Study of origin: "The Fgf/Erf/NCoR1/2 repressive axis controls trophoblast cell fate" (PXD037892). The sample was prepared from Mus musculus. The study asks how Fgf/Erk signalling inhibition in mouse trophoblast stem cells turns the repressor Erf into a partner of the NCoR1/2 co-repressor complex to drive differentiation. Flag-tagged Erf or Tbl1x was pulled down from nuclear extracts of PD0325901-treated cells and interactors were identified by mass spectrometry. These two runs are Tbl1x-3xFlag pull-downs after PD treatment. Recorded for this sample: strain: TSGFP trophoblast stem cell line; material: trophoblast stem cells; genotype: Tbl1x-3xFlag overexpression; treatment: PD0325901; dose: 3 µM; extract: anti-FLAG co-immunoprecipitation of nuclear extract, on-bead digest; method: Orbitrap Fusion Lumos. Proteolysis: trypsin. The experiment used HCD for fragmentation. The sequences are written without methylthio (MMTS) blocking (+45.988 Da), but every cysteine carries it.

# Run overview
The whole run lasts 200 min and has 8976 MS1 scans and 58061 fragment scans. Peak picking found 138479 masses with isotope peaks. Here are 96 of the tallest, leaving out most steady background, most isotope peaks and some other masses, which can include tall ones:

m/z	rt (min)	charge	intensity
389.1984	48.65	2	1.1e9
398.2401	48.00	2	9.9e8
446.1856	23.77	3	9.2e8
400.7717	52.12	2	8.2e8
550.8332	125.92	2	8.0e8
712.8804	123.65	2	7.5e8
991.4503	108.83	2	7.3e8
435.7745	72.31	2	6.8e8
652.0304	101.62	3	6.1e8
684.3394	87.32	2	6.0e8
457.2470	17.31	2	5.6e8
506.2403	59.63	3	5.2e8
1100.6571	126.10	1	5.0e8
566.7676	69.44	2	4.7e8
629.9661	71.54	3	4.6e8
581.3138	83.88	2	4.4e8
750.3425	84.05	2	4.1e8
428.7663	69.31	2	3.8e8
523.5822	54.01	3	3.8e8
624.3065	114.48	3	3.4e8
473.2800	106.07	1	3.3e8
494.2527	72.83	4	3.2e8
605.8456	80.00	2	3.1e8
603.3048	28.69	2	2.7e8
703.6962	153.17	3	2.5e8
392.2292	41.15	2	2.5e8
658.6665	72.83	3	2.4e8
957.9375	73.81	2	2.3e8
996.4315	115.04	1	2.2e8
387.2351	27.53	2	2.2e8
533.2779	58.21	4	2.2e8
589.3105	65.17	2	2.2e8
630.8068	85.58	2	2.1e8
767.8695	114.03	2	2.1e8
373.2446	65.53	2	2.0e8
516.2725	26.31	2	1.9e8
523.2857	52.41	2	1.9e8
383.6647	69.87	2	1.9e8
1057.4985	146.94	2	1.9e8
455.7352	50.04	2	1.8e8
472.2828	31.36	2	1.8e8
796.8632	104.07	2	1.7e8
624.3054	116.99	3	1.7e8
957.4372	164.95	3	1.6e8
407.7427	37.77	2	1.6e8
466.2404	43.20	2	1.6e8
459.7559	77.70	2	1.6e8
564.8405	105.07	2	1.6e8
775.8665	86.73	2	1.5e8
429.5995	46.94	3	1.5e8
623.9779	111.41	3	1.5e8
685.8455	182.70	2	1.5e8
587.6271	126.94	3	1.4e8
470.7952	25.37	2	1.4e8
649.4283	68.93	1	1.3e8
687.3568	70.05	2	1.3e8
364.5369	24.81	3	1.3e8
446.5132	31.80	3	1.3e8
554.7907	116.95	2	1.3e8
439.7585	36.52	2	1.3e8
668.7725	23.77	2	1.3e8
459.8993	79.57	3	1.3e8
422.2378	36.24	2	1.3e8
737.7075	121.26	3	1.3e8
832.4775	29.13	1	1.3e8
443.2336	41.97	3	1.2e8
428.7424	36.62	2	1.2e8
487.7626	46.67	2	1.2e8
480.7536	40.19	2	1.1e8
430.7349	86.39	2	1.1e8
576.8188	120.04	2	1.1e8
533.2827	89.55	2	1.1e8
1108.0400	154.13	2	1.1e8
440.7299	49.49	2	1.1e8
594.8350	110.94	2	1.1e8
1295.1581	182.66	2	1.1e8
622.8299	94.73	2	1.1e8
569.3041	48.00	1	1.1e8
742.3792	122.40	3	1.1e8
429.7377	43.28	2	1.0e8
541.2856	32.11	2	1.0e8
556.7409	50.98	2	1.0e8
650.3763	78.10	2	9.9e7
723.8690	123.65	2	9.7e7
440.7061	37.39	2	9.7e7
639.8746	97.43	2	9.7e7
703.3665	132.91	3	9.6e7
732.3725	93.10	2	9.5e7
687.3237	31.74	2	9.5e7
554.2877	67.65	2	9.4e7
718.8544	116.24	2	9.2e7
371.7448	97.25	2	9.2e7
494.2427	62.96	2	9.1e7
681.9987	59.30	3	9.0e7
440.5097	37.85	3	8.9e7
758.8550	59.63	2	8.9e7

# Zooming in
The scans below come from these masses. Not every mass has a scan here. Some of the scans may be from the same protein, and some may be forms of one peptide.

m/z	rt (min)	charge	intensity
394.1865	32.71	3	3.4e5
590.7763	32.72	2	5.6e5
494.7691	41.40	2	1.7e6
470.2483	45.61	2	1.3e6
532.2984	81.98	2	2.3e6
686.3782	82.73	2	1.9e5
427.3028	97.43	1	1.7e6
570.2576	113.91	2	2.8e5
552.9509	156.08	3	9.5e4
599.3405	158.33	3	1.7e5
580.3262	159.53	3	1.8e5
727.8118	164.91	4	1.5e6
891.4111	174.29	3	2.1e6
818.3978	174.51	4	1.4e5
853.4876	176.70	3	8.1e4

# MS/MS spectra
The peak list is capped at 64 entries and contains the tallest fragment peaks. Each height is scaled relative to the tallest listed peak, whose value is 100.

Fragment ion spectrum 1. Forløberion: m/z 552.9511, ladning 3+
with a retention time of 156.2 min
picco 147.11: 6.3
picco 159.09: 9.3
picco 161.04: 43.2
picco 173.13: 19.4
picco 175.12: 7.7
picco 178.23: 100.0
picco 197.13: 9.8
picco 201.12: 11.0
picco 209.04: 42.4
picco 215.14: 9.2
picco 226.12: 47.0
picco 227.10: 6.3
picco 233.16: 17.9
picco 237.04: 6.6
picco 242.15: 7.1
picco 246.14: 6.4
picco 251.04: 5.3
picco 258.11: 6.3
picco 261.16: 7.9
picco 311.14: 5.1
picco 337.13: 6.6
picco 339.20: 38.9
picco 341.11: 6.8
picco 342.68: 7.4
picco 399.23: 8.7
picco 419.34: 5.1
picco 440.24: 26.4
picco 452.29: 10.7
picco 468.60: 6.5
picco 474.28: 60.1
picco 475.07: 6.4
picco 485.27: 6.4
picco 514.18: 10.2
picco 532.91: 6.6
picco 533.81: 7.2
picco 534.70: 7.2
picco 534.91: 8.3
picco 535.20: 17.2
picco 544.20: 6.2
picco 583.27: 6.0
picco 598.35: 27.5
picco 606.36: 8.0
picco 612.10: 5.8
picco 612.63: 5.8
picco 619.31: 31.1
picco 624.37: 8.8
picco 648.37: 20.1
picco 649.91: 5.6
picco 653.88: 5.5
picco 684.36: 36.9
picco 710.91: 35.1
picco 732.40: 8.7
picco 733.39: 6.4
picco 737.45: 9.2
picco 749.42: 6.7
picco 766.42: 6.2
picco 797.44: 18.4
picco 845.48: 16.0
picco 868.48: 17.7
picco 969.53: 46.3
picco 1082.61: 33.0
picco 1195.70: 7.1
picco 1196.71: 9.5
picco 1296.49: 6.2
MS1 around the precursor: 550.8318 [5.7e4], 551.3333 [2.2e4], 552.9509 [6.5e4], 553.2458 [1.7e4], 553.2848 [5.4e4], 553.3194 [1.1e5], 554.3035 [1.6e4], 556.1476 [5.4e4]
Ion assignments: y1 (175.12); y3 (440.24); y5 (684.36); y5^2 (342.68); y6 (797.44); y6^2 (399.23); y7 (868.48); y8 (969.53); y8^2 (485.27); y9 (1082.61); y10 (1195.70); y10^2 (598.35); y12^2 (710.91); y12^3 (474.28); b2 (237.04); y11-NH3^2 (653.88); a2 (209.04); int PQI (339.20); int PQII (452.29); int PQIITA (624.37); y10 iso1 (1196.71)
Likeliest peptide: SCPQIITALMLQHR
Confidence: firm
Source protein: URB2 ribosome biogenesis 2 homolog (S. cerevisiae) (Urb2, B9EKU4)

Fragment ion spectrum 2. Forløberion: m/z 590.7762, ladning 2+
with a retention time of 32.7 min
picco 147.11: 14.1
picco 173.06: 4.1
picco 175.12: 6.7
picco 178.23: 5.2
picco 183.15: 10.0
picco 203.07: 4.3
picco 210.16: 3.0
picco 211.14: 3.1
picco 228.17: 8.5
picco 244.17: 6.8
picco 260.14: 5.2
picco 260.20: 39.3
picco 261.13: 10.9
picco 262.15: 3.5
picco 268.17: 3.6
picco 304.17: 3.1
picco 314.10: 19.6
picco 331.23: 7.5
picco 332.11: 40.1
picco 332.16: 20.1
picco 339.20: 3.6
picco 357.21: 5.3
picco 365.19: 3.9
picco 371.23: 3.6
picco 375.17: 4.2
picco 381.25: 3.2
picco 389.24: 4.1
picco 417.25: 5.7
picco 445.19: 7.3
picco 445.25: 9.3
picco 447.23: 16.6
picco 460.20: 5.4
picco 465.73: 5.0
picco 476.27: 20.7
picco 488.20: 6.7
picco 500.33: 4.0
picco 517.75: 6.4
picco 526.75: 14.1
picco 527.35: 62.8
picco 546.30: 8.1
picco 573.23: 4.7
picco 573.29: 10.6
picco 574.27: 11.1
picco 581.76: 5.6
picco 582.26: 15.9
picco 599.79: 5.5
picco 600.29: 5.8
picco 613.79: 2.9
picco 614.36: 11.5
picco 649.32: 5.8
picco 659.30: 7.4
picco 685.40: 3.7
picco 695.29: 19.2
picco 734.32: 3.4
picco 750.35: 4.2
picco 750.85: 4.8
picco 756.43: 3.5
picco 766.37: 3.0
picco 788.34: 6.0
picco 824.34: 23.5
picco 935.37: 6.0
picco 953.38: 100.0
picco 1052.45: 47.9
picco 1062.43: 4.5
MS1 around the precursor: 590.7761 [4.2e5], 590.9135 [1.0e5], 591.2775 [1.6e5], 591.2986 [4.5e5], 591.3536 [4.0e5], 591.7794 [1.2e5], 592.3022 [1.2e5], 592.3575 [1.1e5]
Ion assignments: y1 (175.12); y2 (262.15); y4 (447.23); y5 (546.30); y6 (695.29); y7 (824.34); y8 (953.38); y9 (1052.45); b2 (228.17); b3 (357.21); b6 (734.32); b8^2 (460.20); y8-H2O (935.37); b2-H2O (210.16); b2-NH3 (211.14); b3-H2O (339.20); prec-NH3^2 (582.26)
Likeliest peptide: KVEECVGQSR
Confidence: firm
Source protein: URB2 ribosome biogenesis 2 homolog (S. cerevisiae) (Urb2, B9EKU4)

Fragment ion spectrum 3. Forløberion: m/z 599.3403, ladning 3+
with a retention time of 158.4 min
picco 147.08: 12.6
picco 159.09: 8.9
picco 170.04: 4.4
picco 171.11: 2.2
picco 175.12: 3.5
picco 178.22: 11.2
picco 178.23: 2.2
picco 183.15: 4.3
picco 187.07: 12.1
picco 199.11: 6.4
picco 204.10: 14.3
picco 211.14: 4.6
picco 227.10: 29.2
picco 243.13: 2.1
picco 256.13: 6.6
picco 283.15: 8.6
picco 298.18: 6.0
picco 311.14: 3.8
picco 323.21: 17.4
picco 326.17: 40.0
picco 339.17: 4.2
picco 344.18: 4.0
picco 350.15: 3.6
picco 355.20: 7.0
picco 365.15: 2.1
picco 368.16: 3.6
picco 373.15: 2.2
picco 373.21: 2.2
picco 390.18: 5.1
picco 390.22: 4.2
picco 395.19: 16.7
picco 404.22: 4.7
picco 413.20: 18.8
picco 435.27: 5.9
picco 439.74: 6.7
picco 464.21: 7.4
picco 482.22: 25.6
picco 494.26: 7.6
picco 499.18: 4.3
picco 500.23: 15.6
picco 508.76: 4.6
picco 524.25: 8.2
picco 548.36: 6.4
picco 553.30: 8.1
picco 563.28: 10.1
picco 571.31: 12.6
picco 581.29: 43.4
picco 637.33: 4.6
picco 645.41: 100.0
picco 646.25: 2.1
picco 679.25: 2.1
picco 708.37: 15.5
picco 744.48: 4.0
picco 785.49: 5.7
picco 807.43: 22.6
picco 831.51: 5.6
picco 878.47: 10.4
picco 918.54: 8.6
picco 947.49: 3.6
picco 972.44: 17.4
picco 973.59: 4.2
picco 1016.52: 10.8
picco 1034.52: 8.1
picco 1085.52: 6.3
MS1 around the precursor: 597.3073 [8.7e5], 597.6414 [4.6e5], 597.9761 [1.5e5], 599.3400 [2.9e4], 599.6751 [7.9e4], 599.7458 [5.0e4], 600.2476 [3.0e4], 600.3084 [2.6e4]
Ion assignments: y1 (175.12); y3 (435.27); y4 (548.36); y5 (645.41); y5^2 (323.21); y6 (744.48); y7 (831.51); y8 (918.54); b5 (524.25); b6 (637.33); b7 (708.37); b8 (807.43); b8^2 (404.22); b9 (878.47); b9^2 (439.74); b10-H2O (947.49); b11-H2O (1034.52)
Likeliest peptide: SDLHALAVASSVPLLFR
Confidence: firm
Source protein: URB2 ribosome biogenesis 2 homolog (S. cerevisiae) (Urb2, B9EKU4)

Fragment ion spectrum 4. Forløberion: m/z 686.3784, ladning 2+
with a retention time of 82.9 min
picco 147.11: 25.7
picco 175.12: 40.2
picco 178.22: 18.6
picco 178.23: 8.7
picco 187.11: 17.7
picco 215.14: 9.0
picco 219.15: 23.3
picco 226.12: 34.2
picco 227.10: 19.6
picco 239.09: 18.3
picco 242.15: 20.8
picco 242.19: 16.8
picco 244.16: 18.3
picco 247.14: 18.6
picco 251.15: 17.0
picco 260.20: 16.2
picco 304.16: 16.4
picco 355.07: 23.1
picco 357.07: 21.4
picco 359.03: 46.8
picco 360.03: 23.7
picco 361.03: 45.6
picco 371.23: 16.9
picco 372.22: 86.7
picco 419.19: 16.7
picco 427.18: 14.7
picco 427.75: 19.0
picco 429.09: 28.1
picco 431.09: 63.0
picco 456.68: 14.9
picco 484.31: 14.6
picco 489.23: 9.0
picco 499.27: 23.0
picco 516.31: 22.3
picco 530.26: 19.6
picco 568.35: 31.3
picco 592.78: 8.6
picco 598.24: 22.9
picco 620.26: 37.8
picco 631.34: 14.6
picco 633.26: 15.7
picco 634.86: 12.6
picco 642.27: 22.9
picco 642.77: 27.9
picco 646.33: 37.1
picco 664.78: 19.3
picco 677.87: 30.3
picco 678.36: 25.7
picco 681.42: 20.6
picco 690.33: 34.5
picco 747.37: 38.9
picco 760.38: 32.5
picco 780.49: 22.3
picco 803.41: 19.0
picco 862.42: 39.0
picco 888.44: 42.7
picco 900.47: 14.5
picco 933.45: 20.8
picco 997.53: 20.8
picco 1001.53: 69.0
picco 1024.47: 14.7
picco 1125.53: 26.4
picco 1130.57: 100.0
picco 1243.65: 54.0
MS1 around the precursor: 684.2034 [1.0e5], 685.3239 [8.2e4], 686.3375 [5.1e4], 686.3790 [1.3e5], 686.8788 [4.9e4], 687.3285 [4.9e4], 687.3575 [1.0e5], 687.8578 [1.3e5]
Ion assignments: y1 (175.12); y2 (304.16); y4 (516.31); y5 (631.34); y6 (760.38); y7 (888.44); y8 (1001.53); y9 (1130.57); y10 (1243.65); b2 (242.19); b3 (371.23); b4 (484.31); prec-NH3^2 (677.87)
Likeliest peptide: KLELQEDIVER
Confidence: firm
Source protein: URB2 ribosome biogenesis 2 homolog (S. cerevisiae) (Urb2, B9EKU4)

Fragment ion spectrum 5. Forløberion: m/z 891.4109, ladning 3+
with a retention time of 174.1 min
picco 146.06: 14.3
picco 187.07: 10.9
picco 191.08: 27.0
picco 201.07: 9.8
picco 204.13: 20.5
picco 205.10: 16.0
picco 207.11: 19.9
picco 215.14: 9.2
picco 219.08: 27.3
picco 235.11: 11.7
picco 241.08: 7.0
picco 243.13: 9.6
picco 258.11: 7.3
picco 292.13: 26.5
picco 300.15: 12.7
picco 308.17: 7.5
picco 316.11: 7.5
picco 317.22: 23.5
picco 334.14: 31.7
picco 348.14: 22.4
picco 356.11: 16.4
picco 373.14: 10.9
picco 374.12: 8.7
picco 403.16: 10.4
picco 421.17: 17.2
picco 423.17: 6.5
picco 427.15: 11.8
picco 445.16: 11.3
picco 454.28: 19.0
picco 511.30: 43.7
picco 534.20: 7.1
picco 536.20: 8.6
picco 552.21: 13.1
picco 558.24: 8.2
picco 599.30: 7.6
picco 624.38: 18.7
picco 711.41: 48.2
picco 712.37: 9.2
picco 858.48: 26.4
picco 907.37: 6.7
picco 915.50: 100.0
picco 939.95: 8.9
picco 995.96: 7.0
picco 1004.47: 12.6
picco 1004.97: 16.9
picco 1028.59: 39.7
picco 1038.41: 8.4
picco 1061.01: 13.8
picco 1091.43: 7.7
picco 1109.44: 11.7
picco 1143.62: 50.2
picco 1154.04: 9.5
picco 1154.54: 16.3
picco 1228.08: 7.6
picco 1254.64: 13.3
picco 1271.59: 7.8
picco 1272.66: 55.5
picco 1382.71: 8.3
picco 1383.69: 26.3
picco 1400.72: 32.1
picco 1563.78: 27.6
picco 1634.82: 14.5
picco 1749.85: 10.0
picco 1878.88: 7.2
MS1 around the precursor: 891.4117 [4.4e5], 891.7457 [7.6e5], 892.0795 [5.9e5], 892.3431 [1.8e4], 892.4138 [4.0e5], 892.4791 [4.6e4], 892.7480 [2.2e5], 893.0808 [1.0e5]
Ion assignments: y2 (204.13); y3 (317.22); y4 (454.28); y5 (511.30); y6 (624.38); y7 (711.41); y8 (858.48); y9 (915.50); y10 (1028.59); y11 (1143.62); y12 (1272.66); y13 (1400.72); y14 (1563.78); y15 (1634.82); y16 (1749.85); y17 (1878.88); y17^2 (939.95); y18^2 (1004.47); y19^2 (1061.01); y21^2 (1154.04); b2 (219.08); b4 (423.17); b5 (552.21); b9 (1038.41); b10 (1109.44); y12-H2O (1254.64); y13-H2O (1382.71); y13-NH3 (1383.69); y18-NH3^2 (995.96); b2-H2O (201.07); b3-H2O (348.14); b5-H2O (534.20); b10-H2O (1091.43); a2 (191.08); int GE (187.07); int FG (205.10); int SF-CO (207.11); int EI-CO (215.14); int SF (235.11); int EI (243.13); int QE (258.11); int YQ (292.13); int GEI (300.15); int LGH (308.17); int EDA (316.11); int FGE (334.14); int EED-H2O (356.11); int QED (373.14); int EED (374.12); int YQE-H2O (403.16); int YQE (421.17); int EEDA (445.16); int YQED (536.20); y18^2 iso1 (1004.97); y21^2 iso1 (1154.54)
Likeliest peptide: MSFGEIEEDAYQEDLGFSLGHLGK
Confidence: firm
Source protein: U4/U6 small nuclear ribonucleoprotein Prp31 (Prpf31, Q8CCF0)

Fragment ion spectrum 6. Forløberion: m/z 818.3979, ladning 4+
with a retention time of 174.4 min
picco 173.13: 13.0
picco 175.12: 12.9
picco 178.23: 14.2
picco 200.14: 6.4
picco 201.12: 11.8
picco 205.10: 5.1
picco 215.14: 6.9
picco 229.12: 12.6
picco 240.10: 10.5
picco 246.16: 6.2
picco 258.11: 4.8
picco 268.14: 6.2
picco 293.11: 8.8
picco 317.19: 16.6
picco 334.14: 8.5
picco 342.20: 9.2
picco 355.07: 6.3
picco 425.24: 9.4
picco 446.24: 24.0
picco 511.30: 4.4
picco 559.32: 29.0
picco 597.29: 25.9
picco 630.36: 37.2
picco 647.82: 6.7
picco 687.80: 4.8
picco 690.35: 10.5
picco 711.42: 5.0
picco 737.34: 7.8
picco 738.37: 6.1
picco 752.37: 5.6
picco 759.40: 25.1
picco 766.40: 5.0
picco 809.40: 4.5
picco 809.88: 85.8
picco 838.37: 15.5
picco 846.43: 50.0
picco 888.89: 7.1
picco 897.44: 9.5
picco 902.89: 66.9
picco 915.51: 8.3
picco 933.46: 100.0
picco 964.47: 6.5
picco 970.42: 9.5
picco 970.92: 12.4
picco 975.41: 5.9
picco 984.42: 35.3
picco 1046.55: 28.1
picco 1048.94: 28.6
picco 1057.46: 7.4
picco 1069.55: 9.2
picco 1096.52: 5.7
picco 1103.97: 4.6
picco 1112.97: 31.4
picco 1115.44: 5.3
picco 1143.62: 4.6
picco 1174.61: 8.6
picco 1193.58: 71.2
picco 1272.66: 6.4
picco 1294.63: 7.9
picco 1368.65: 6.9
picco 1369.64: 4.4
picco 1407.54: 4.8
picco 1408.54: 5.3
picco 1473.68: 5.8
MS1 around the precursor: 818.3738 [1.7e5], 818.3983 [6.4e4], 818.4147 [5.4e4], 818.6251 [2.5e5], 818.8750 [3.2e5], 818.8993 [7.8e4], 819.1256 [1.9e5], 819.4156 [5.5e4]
Ion assignments: no ion series assigned
Likeliest peptide: unknown

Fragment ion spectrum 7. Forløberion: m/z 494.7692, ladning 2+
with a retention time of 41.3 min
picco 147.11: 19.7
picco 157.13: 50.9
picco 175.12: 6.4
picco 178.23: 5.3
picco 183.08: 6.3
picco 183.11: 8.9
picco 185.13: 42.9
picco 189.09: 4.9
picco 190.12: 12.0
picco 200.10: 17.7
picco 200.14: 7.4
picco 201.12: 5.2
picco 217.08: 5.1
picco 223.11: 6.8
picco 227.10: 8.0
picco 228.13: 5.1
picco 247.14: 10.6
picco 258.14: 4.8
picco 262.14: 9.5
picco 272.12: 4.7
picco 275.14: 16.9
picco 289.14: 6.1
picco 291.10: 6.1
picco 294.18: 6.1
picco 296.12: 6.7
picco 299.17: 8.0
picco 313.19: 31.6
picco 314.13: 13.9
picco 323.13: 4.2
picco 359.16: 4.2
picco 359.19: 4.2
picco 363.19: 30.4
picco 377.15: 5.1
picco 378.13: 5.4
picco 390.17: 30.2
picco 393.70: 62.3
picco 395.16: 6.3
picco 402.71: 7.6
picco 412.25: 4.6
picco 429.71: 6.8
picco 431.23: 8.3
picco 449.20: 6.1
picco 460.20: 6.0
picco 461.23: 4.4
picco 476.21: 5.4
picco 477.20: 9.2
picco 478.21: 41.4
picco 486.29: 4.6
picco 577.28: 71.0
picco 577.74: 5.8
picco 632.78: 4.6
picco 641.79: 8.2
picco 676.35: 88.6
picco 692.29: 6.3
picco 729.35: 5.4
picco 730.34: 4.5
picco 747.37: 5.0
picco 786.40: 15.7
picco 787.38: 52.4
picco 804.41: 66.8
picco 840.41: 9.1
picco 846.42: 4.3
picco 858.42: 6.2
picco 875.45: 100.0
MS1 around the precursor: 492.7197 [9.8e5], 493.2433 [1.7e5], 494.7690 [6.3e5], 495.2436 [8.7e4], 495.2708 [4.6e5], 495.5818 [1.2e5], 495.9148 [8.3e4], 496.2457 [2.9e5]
Ion assignments: y1 (147.11); y2 (262.14); y3 (363.19); y4 (478.21); y5 (577.28); y5^2 (289.14); y6 (676.35); y7 (804.41); y7^2 (402.71); y8 (875.45); b2 (185.13); b3 (313.19); b4 (412.25); y4-H2O (460.20); y7-H2O (786.40); y7-NH3 (787.38); y7-H2O^2 (393.70); y8-NH3 (858.42); y8-NH3^2 (429.71); a2 (157.13); int DT-CO (189.09); int AQ (200.10); int QV-CO (200.14); int DT (217.08); int QV (228.13); int AQV (299.17)
Likeliest peptide: IAQVVDTDK
Confidence: firm
Source protein: URB2 ribosome biogenesis 2 homolog (S. cerevisiae) (Urb2, B9EKU4)

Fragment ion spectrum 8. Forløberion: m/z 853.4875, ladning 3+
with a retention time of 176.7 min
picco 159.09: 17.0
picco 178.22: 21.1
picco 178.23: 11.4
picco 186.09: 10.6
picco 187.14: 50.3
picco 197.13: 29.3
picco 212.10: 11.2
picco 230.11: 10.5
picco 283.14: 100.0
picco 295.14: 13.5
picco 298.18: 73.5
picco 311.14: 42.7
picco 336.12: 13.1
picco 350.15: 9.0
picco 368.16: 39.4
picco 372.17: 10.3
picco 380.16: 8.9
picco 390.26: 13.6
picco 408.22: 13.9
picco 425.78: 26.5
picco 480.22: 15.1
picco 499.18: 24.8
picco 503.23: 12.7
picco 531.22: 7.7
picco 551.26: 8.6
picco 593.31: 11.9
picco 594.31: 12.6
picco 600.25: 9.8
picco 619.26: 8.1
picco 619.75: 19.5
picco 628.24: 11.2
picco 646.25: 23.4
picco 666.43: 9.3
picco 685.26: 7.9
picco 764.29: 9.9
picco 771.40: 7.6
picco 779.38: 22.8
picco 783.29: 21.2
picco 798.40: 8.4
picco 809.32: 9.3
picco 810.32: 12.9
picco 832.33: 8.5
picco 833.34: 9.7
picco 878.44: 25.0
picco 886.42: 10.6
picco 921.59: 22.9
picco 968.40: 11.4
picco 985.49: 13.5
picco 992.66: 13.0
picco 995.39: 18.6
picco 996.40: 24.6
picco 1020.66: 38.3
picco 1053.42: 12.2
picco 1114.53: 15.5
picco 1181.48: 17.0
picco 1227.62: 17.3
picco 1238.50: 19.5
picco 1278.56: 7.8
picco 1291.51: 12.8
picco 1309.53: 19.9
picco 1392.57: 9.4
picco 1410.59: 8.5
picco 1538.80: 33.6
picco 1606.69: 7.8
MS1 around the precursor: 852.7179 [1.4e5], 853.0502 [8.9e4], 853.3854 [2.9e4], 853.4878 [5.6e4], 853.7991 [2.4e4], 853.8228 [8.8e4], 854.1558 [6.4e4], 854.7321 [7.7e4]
Ion assignments: y6 (771.40); y7 (886.42); y8 (985.49); y9 (1114.53); y10 (1227.62); y13 (1538.80); b6 (666.43); b7^2 (390.26); b8^2 (425.78); b9 (921.59); b10 (1020.66); a10 (992.66)
Likeliest peptide: RLPSVLLAAVPTLLEVDMSQHLR
Confidence: good
Source protein: URB2 ribosome biogenesis 2 homolog (S. cerevisiae) (Urb2, B9EKU4)

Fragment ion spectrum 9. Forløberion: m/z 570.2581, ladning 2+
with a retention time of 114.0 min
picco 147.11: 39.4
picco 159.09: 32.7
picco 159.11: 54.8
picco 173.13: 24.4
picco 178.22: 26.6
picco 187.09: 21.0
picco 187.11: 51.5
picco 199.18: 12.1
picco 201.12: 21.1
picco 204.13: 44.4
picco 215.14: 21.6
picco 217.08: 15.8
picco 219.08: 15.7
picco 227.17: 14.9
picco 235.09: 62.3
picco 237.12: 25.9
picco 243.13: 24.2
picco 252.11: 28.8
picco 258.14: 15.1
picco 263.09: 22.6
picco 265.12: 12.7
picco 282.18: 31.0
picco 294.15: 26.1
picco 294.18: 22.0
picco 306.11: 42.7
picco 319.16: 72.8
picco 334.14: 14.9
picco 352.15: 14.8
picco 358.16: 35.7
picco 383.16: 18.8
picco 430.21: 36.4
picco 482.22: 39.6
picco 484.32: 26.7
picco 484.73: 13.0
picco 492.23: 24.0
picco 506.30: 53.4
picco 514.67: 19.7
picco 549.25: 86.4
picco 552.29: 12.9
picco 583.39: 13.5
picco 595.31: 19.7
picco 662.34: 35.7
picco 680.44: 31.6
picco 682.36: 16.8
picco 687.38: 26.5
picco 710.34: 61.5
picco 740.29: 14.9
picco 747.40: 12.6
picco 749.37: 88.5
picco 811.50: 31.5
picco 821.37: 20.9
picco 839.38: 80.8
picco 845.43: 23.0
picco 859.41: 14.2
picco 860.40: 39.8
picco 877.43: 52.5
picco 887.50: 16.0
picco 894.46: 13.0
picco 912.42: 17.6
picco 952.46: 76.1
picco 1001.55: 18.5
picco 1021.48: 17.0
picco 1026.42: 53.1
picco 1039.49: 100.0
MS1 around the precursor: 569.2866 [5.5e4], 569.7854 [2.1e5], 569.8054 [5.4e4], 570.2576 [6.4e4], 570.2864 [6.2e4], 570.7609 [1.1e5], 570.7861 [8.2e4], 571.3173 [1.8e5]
Ion assignments: y1 (147.11); y4 (492.23); y5 (549.25); y6 (662.34); y7 (749.37); y8 (877.43); y9 (1026.42); b2 (263.09); y8-H2O (859.41); y8-NH3 (860.40); y8-H2O^2 (430.21); a2 (235.09); int SLG (258.14)
Likeliest peptide: LCQSLGPCVK
Confidence: firm
Source protein: URB2 ribosome biogenesis 2 homolog (S. cerevisiae) (Urb2, B9EKU4)

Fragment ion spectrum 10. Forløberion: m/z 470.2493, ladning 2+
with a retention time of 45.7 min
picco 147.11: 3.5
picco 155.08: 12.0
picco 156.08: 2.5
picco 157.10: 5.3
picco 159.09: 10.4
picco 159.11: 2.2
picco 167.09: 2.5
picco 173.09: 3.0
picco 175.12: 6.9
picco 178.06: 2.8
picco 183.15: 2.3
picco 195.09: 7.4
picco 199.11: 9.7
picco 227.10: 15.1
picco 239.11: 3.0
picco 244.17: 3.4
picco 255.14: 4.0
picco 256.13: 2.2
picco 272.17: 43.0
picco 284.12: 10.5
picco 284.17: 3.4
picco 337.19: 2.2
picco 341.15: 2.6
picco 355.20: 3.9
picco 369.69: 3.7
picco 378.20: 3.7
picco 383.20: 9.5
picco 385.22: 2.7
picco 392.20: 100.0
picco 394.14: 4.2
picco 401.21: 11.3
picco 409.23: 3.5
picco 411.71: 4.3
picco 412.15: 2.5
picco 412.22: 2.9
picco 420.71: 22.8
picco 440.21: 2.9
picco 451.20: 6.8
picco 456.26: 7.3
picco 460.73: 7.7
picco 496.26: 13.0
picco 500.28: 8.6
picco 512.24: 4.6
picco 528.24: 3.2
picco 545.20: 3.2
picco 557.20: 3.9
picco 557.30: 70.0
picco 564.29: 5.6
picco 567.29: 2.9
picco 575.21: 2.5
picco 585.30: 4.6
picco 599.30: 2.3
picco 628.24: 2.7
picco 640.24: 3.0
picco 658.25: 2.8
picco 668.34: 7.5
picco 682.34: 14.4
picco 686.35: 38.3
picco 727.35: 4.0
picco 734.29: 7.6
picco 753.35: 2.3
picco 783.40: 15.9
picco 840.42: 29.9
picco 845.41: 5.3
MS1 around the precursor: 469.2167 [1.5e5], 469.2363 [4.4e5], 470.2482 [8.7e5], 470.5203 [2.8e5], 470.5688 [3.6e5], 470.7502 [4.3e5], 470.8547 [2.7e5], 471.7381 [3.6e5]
Ion assignments: y1 (175.12); y2 (272.17); y3 (401.21); y4 (500.28); y5 (557.30); y6 (686.35); y7 (783.40); y7^2 (392.20); y8 (840.42); y8^2 (420.71); b2 (157.10); b4 (383.20); b5 (440.21); y2-NH3 (255.14); y8-H2O^2 (411.71); a4 (355.20); a5 (412.22); int GP (155.08); int PE-CO (199.11); int PE (227.10); int GPE (284.12); int GPEG (341.15); int PEGVE (512.24)
Likeliest peptide: VGPEGVEPR
Confidence: firm
Source protein: URB2 ribosome biogenesis 2 homolog (S. cerevisiae) (Urb2, B9EKU4)

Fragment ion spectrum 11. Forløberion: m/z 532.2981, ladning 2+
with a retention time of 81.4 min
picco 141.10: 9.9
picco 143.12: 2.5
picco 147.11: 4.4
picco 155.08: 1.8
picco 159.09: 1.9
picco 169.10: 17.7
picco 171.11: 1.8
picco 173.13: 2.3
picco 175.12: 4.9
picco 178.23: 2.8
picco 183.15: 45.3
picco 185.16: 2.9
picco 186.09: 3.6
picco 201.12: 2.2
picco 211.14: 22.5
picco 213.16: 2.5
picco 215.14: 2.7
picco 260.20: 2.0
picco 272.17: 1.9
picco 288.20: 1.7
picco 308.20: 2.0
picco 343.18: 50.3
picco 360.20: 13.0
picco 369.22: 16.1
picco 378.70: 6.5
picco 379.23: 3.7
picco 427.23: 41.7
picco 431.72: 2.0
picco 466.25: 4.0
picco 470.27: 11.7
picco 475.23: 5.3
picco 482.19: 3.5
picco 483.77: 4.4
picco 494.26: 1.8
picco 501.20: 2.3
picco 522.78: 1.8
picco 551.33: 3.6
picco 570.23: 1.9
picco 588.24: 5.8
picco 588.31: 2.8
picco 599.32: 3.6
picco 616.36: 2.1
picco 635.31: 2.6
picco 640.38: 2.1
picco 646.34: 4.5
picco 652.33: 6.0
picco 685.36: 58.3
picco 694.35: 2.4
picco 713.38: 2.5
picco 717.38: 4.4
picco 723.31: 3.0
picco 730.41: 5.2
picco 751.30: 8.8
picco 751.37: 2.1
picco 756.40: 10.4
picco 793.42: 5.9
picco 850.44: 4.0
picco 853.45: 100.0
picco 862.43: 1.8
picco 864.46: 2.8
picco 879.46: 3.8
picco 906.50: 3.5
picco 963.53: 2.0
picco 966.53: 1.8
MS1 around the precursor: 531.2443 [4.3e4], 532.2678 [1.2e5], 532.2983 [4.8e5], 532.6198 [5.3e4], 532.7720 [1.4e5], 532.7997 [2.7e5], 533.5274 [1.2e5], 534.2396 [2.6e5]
Ion assignments: y1 (175.12); y3 (360.20); y4 (475.23); y5 (588.31); y6 (685.36); y6^2 (343.18); y7 (756.40); y7^2 (378.70); y8 (853.45); y8^2 (427.23); y9 (966.53); y9^2 (483.77); b2 (211.14); b3 (308.20); b4 (379.23); a2 (183.15); int PA-CO (141.10); int PA (169.10); int GQ (186.09); int PAPLD (494.26)
Likeliest peptide: PLPAPLDGQR
Confidence: firm
Source protein: U4/U6 small nuclear ribonucleoprotein Prp31 (Prpf31, Q8CCF0)

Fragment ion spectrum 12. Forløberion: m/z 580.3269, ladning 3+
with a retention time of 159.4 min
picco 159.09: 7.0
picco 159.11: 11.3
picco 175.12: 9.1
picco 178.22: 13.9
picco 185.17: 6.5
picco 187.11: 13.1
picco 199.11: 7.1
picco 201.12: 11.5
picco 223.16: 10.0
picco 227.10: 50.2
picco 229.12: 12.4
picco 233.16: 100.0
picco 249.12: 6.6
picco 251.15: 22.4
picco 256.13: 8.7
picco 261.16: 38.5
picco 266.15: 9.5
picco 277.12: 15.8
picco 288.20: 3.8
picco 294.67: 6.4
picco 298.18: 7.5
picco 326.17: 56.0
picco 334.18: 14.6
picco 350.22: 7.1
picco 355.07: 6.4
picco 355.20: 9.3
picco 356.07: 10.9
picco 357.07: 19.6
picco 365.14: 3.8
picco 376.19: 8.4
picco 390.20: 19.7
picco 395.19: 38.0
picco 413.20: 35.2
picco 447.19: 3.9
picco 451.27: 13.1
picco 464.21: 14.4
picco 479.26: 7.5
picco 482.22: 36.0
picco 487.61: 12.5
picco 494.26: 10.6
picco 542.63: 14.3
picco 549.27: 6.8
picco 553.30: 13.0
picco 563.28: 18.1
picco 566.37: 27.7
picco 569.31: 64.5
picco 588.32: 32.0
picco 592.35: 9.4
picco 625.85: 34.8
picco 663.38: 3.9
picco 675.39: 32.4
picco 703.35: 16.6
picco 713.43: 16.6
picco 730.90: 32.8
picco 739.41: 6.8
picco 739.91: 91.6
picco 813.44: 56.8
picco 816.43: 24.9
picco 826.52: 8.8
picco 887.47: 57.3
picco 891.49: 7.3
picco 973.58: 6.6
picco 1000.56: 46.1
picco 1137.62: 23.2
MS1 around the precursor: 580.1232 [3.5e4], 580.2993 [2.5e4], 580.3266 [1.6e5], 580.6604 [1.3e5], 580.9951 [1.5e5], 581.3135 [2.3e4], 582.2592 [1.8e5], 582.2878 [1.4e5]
Ion assignments: y1 (175.12); y2 (288.20); y3 (451.27); y4 (588.32); y4^2 (294.67); y5 (703.35); y6 (816.43); y7 (887.47); y8 (1000.56); y9 (1137.62); y9^2 (569.31); y10^2 (625.85); y11^2 (675.39); y12^2 (739.91); y13^2 (813.44); y13^3 (542.63); b2 (261.16); b3 (390.20); b6 (739.41); y12-H2O^2 (730.90); a2 (233.16); int EV-CO (201.12); int IH-CO (223.16); int EV (229.12); int FE-CO (249.12); int IH (251.15); int FE (277.12); int VIH (350.22); int FEV (376.19); int EVIH (479.26)
Likeliest peptide: LFEVIHLALDHYLR
Confidence: firm
Source protein: URB2 ribosome biogenesis 2 homolog (S. cerevisiae) (Urb2, B9EKU4)

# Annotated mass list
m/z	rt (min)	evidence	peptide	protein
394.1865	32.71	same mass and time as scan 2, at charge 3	KVEECVGQSR	Urb2
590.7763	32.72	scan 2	KVEECVGQSR	Urb2
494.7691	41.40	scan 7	IAQVVDTDK	Urb2
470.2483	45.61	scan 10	VGPEGVEPR	Urb2
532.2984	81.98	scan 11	PLPAPLDGQR	Prpf31
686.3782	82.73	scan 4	KLELQEDIVER	Urb2
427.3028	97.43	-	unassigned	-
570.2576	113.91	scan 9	LCQSLGPCVK	Urb2
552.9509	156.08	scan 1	SCPQIITALMLQHR	Urb2
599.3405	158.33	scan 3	SDLHALAVASSVPLLFR	Urb2
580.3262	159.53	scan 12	LFEVIHLALDHYLR	Urb2
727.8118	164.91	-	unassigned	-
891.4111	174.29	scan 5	MSFGEIEEDAYQEDLGFSLGHLGK	Prpf31
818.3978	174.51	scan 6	unassigned	-
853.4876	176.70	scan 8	RLPSVLLAAVPTLLEVDMSQHLR	Urb2

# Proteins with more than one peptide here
- Scans 1, 2, 3, 4, 7, 8, 9, 10 and 12: 9 peptides of URB2 ribosome biogenesis 2 homolog (S. cerevisiae) (Urb2, B9EKU4). These scans cover residues 59-69, 169-182, 293-309, 658-667, 860-868, 1060-1069, 1109-1131, 1137-1145 and 1293-1306 of its 1524 residues.
- Scans 5 and 11: 2 peptides of U4/U6 small nuclear ribonucleoprotein Prp31 (Prpf31, Q8CCF0). These scans cover residues 342-351 and 378-401 of its 499 residues.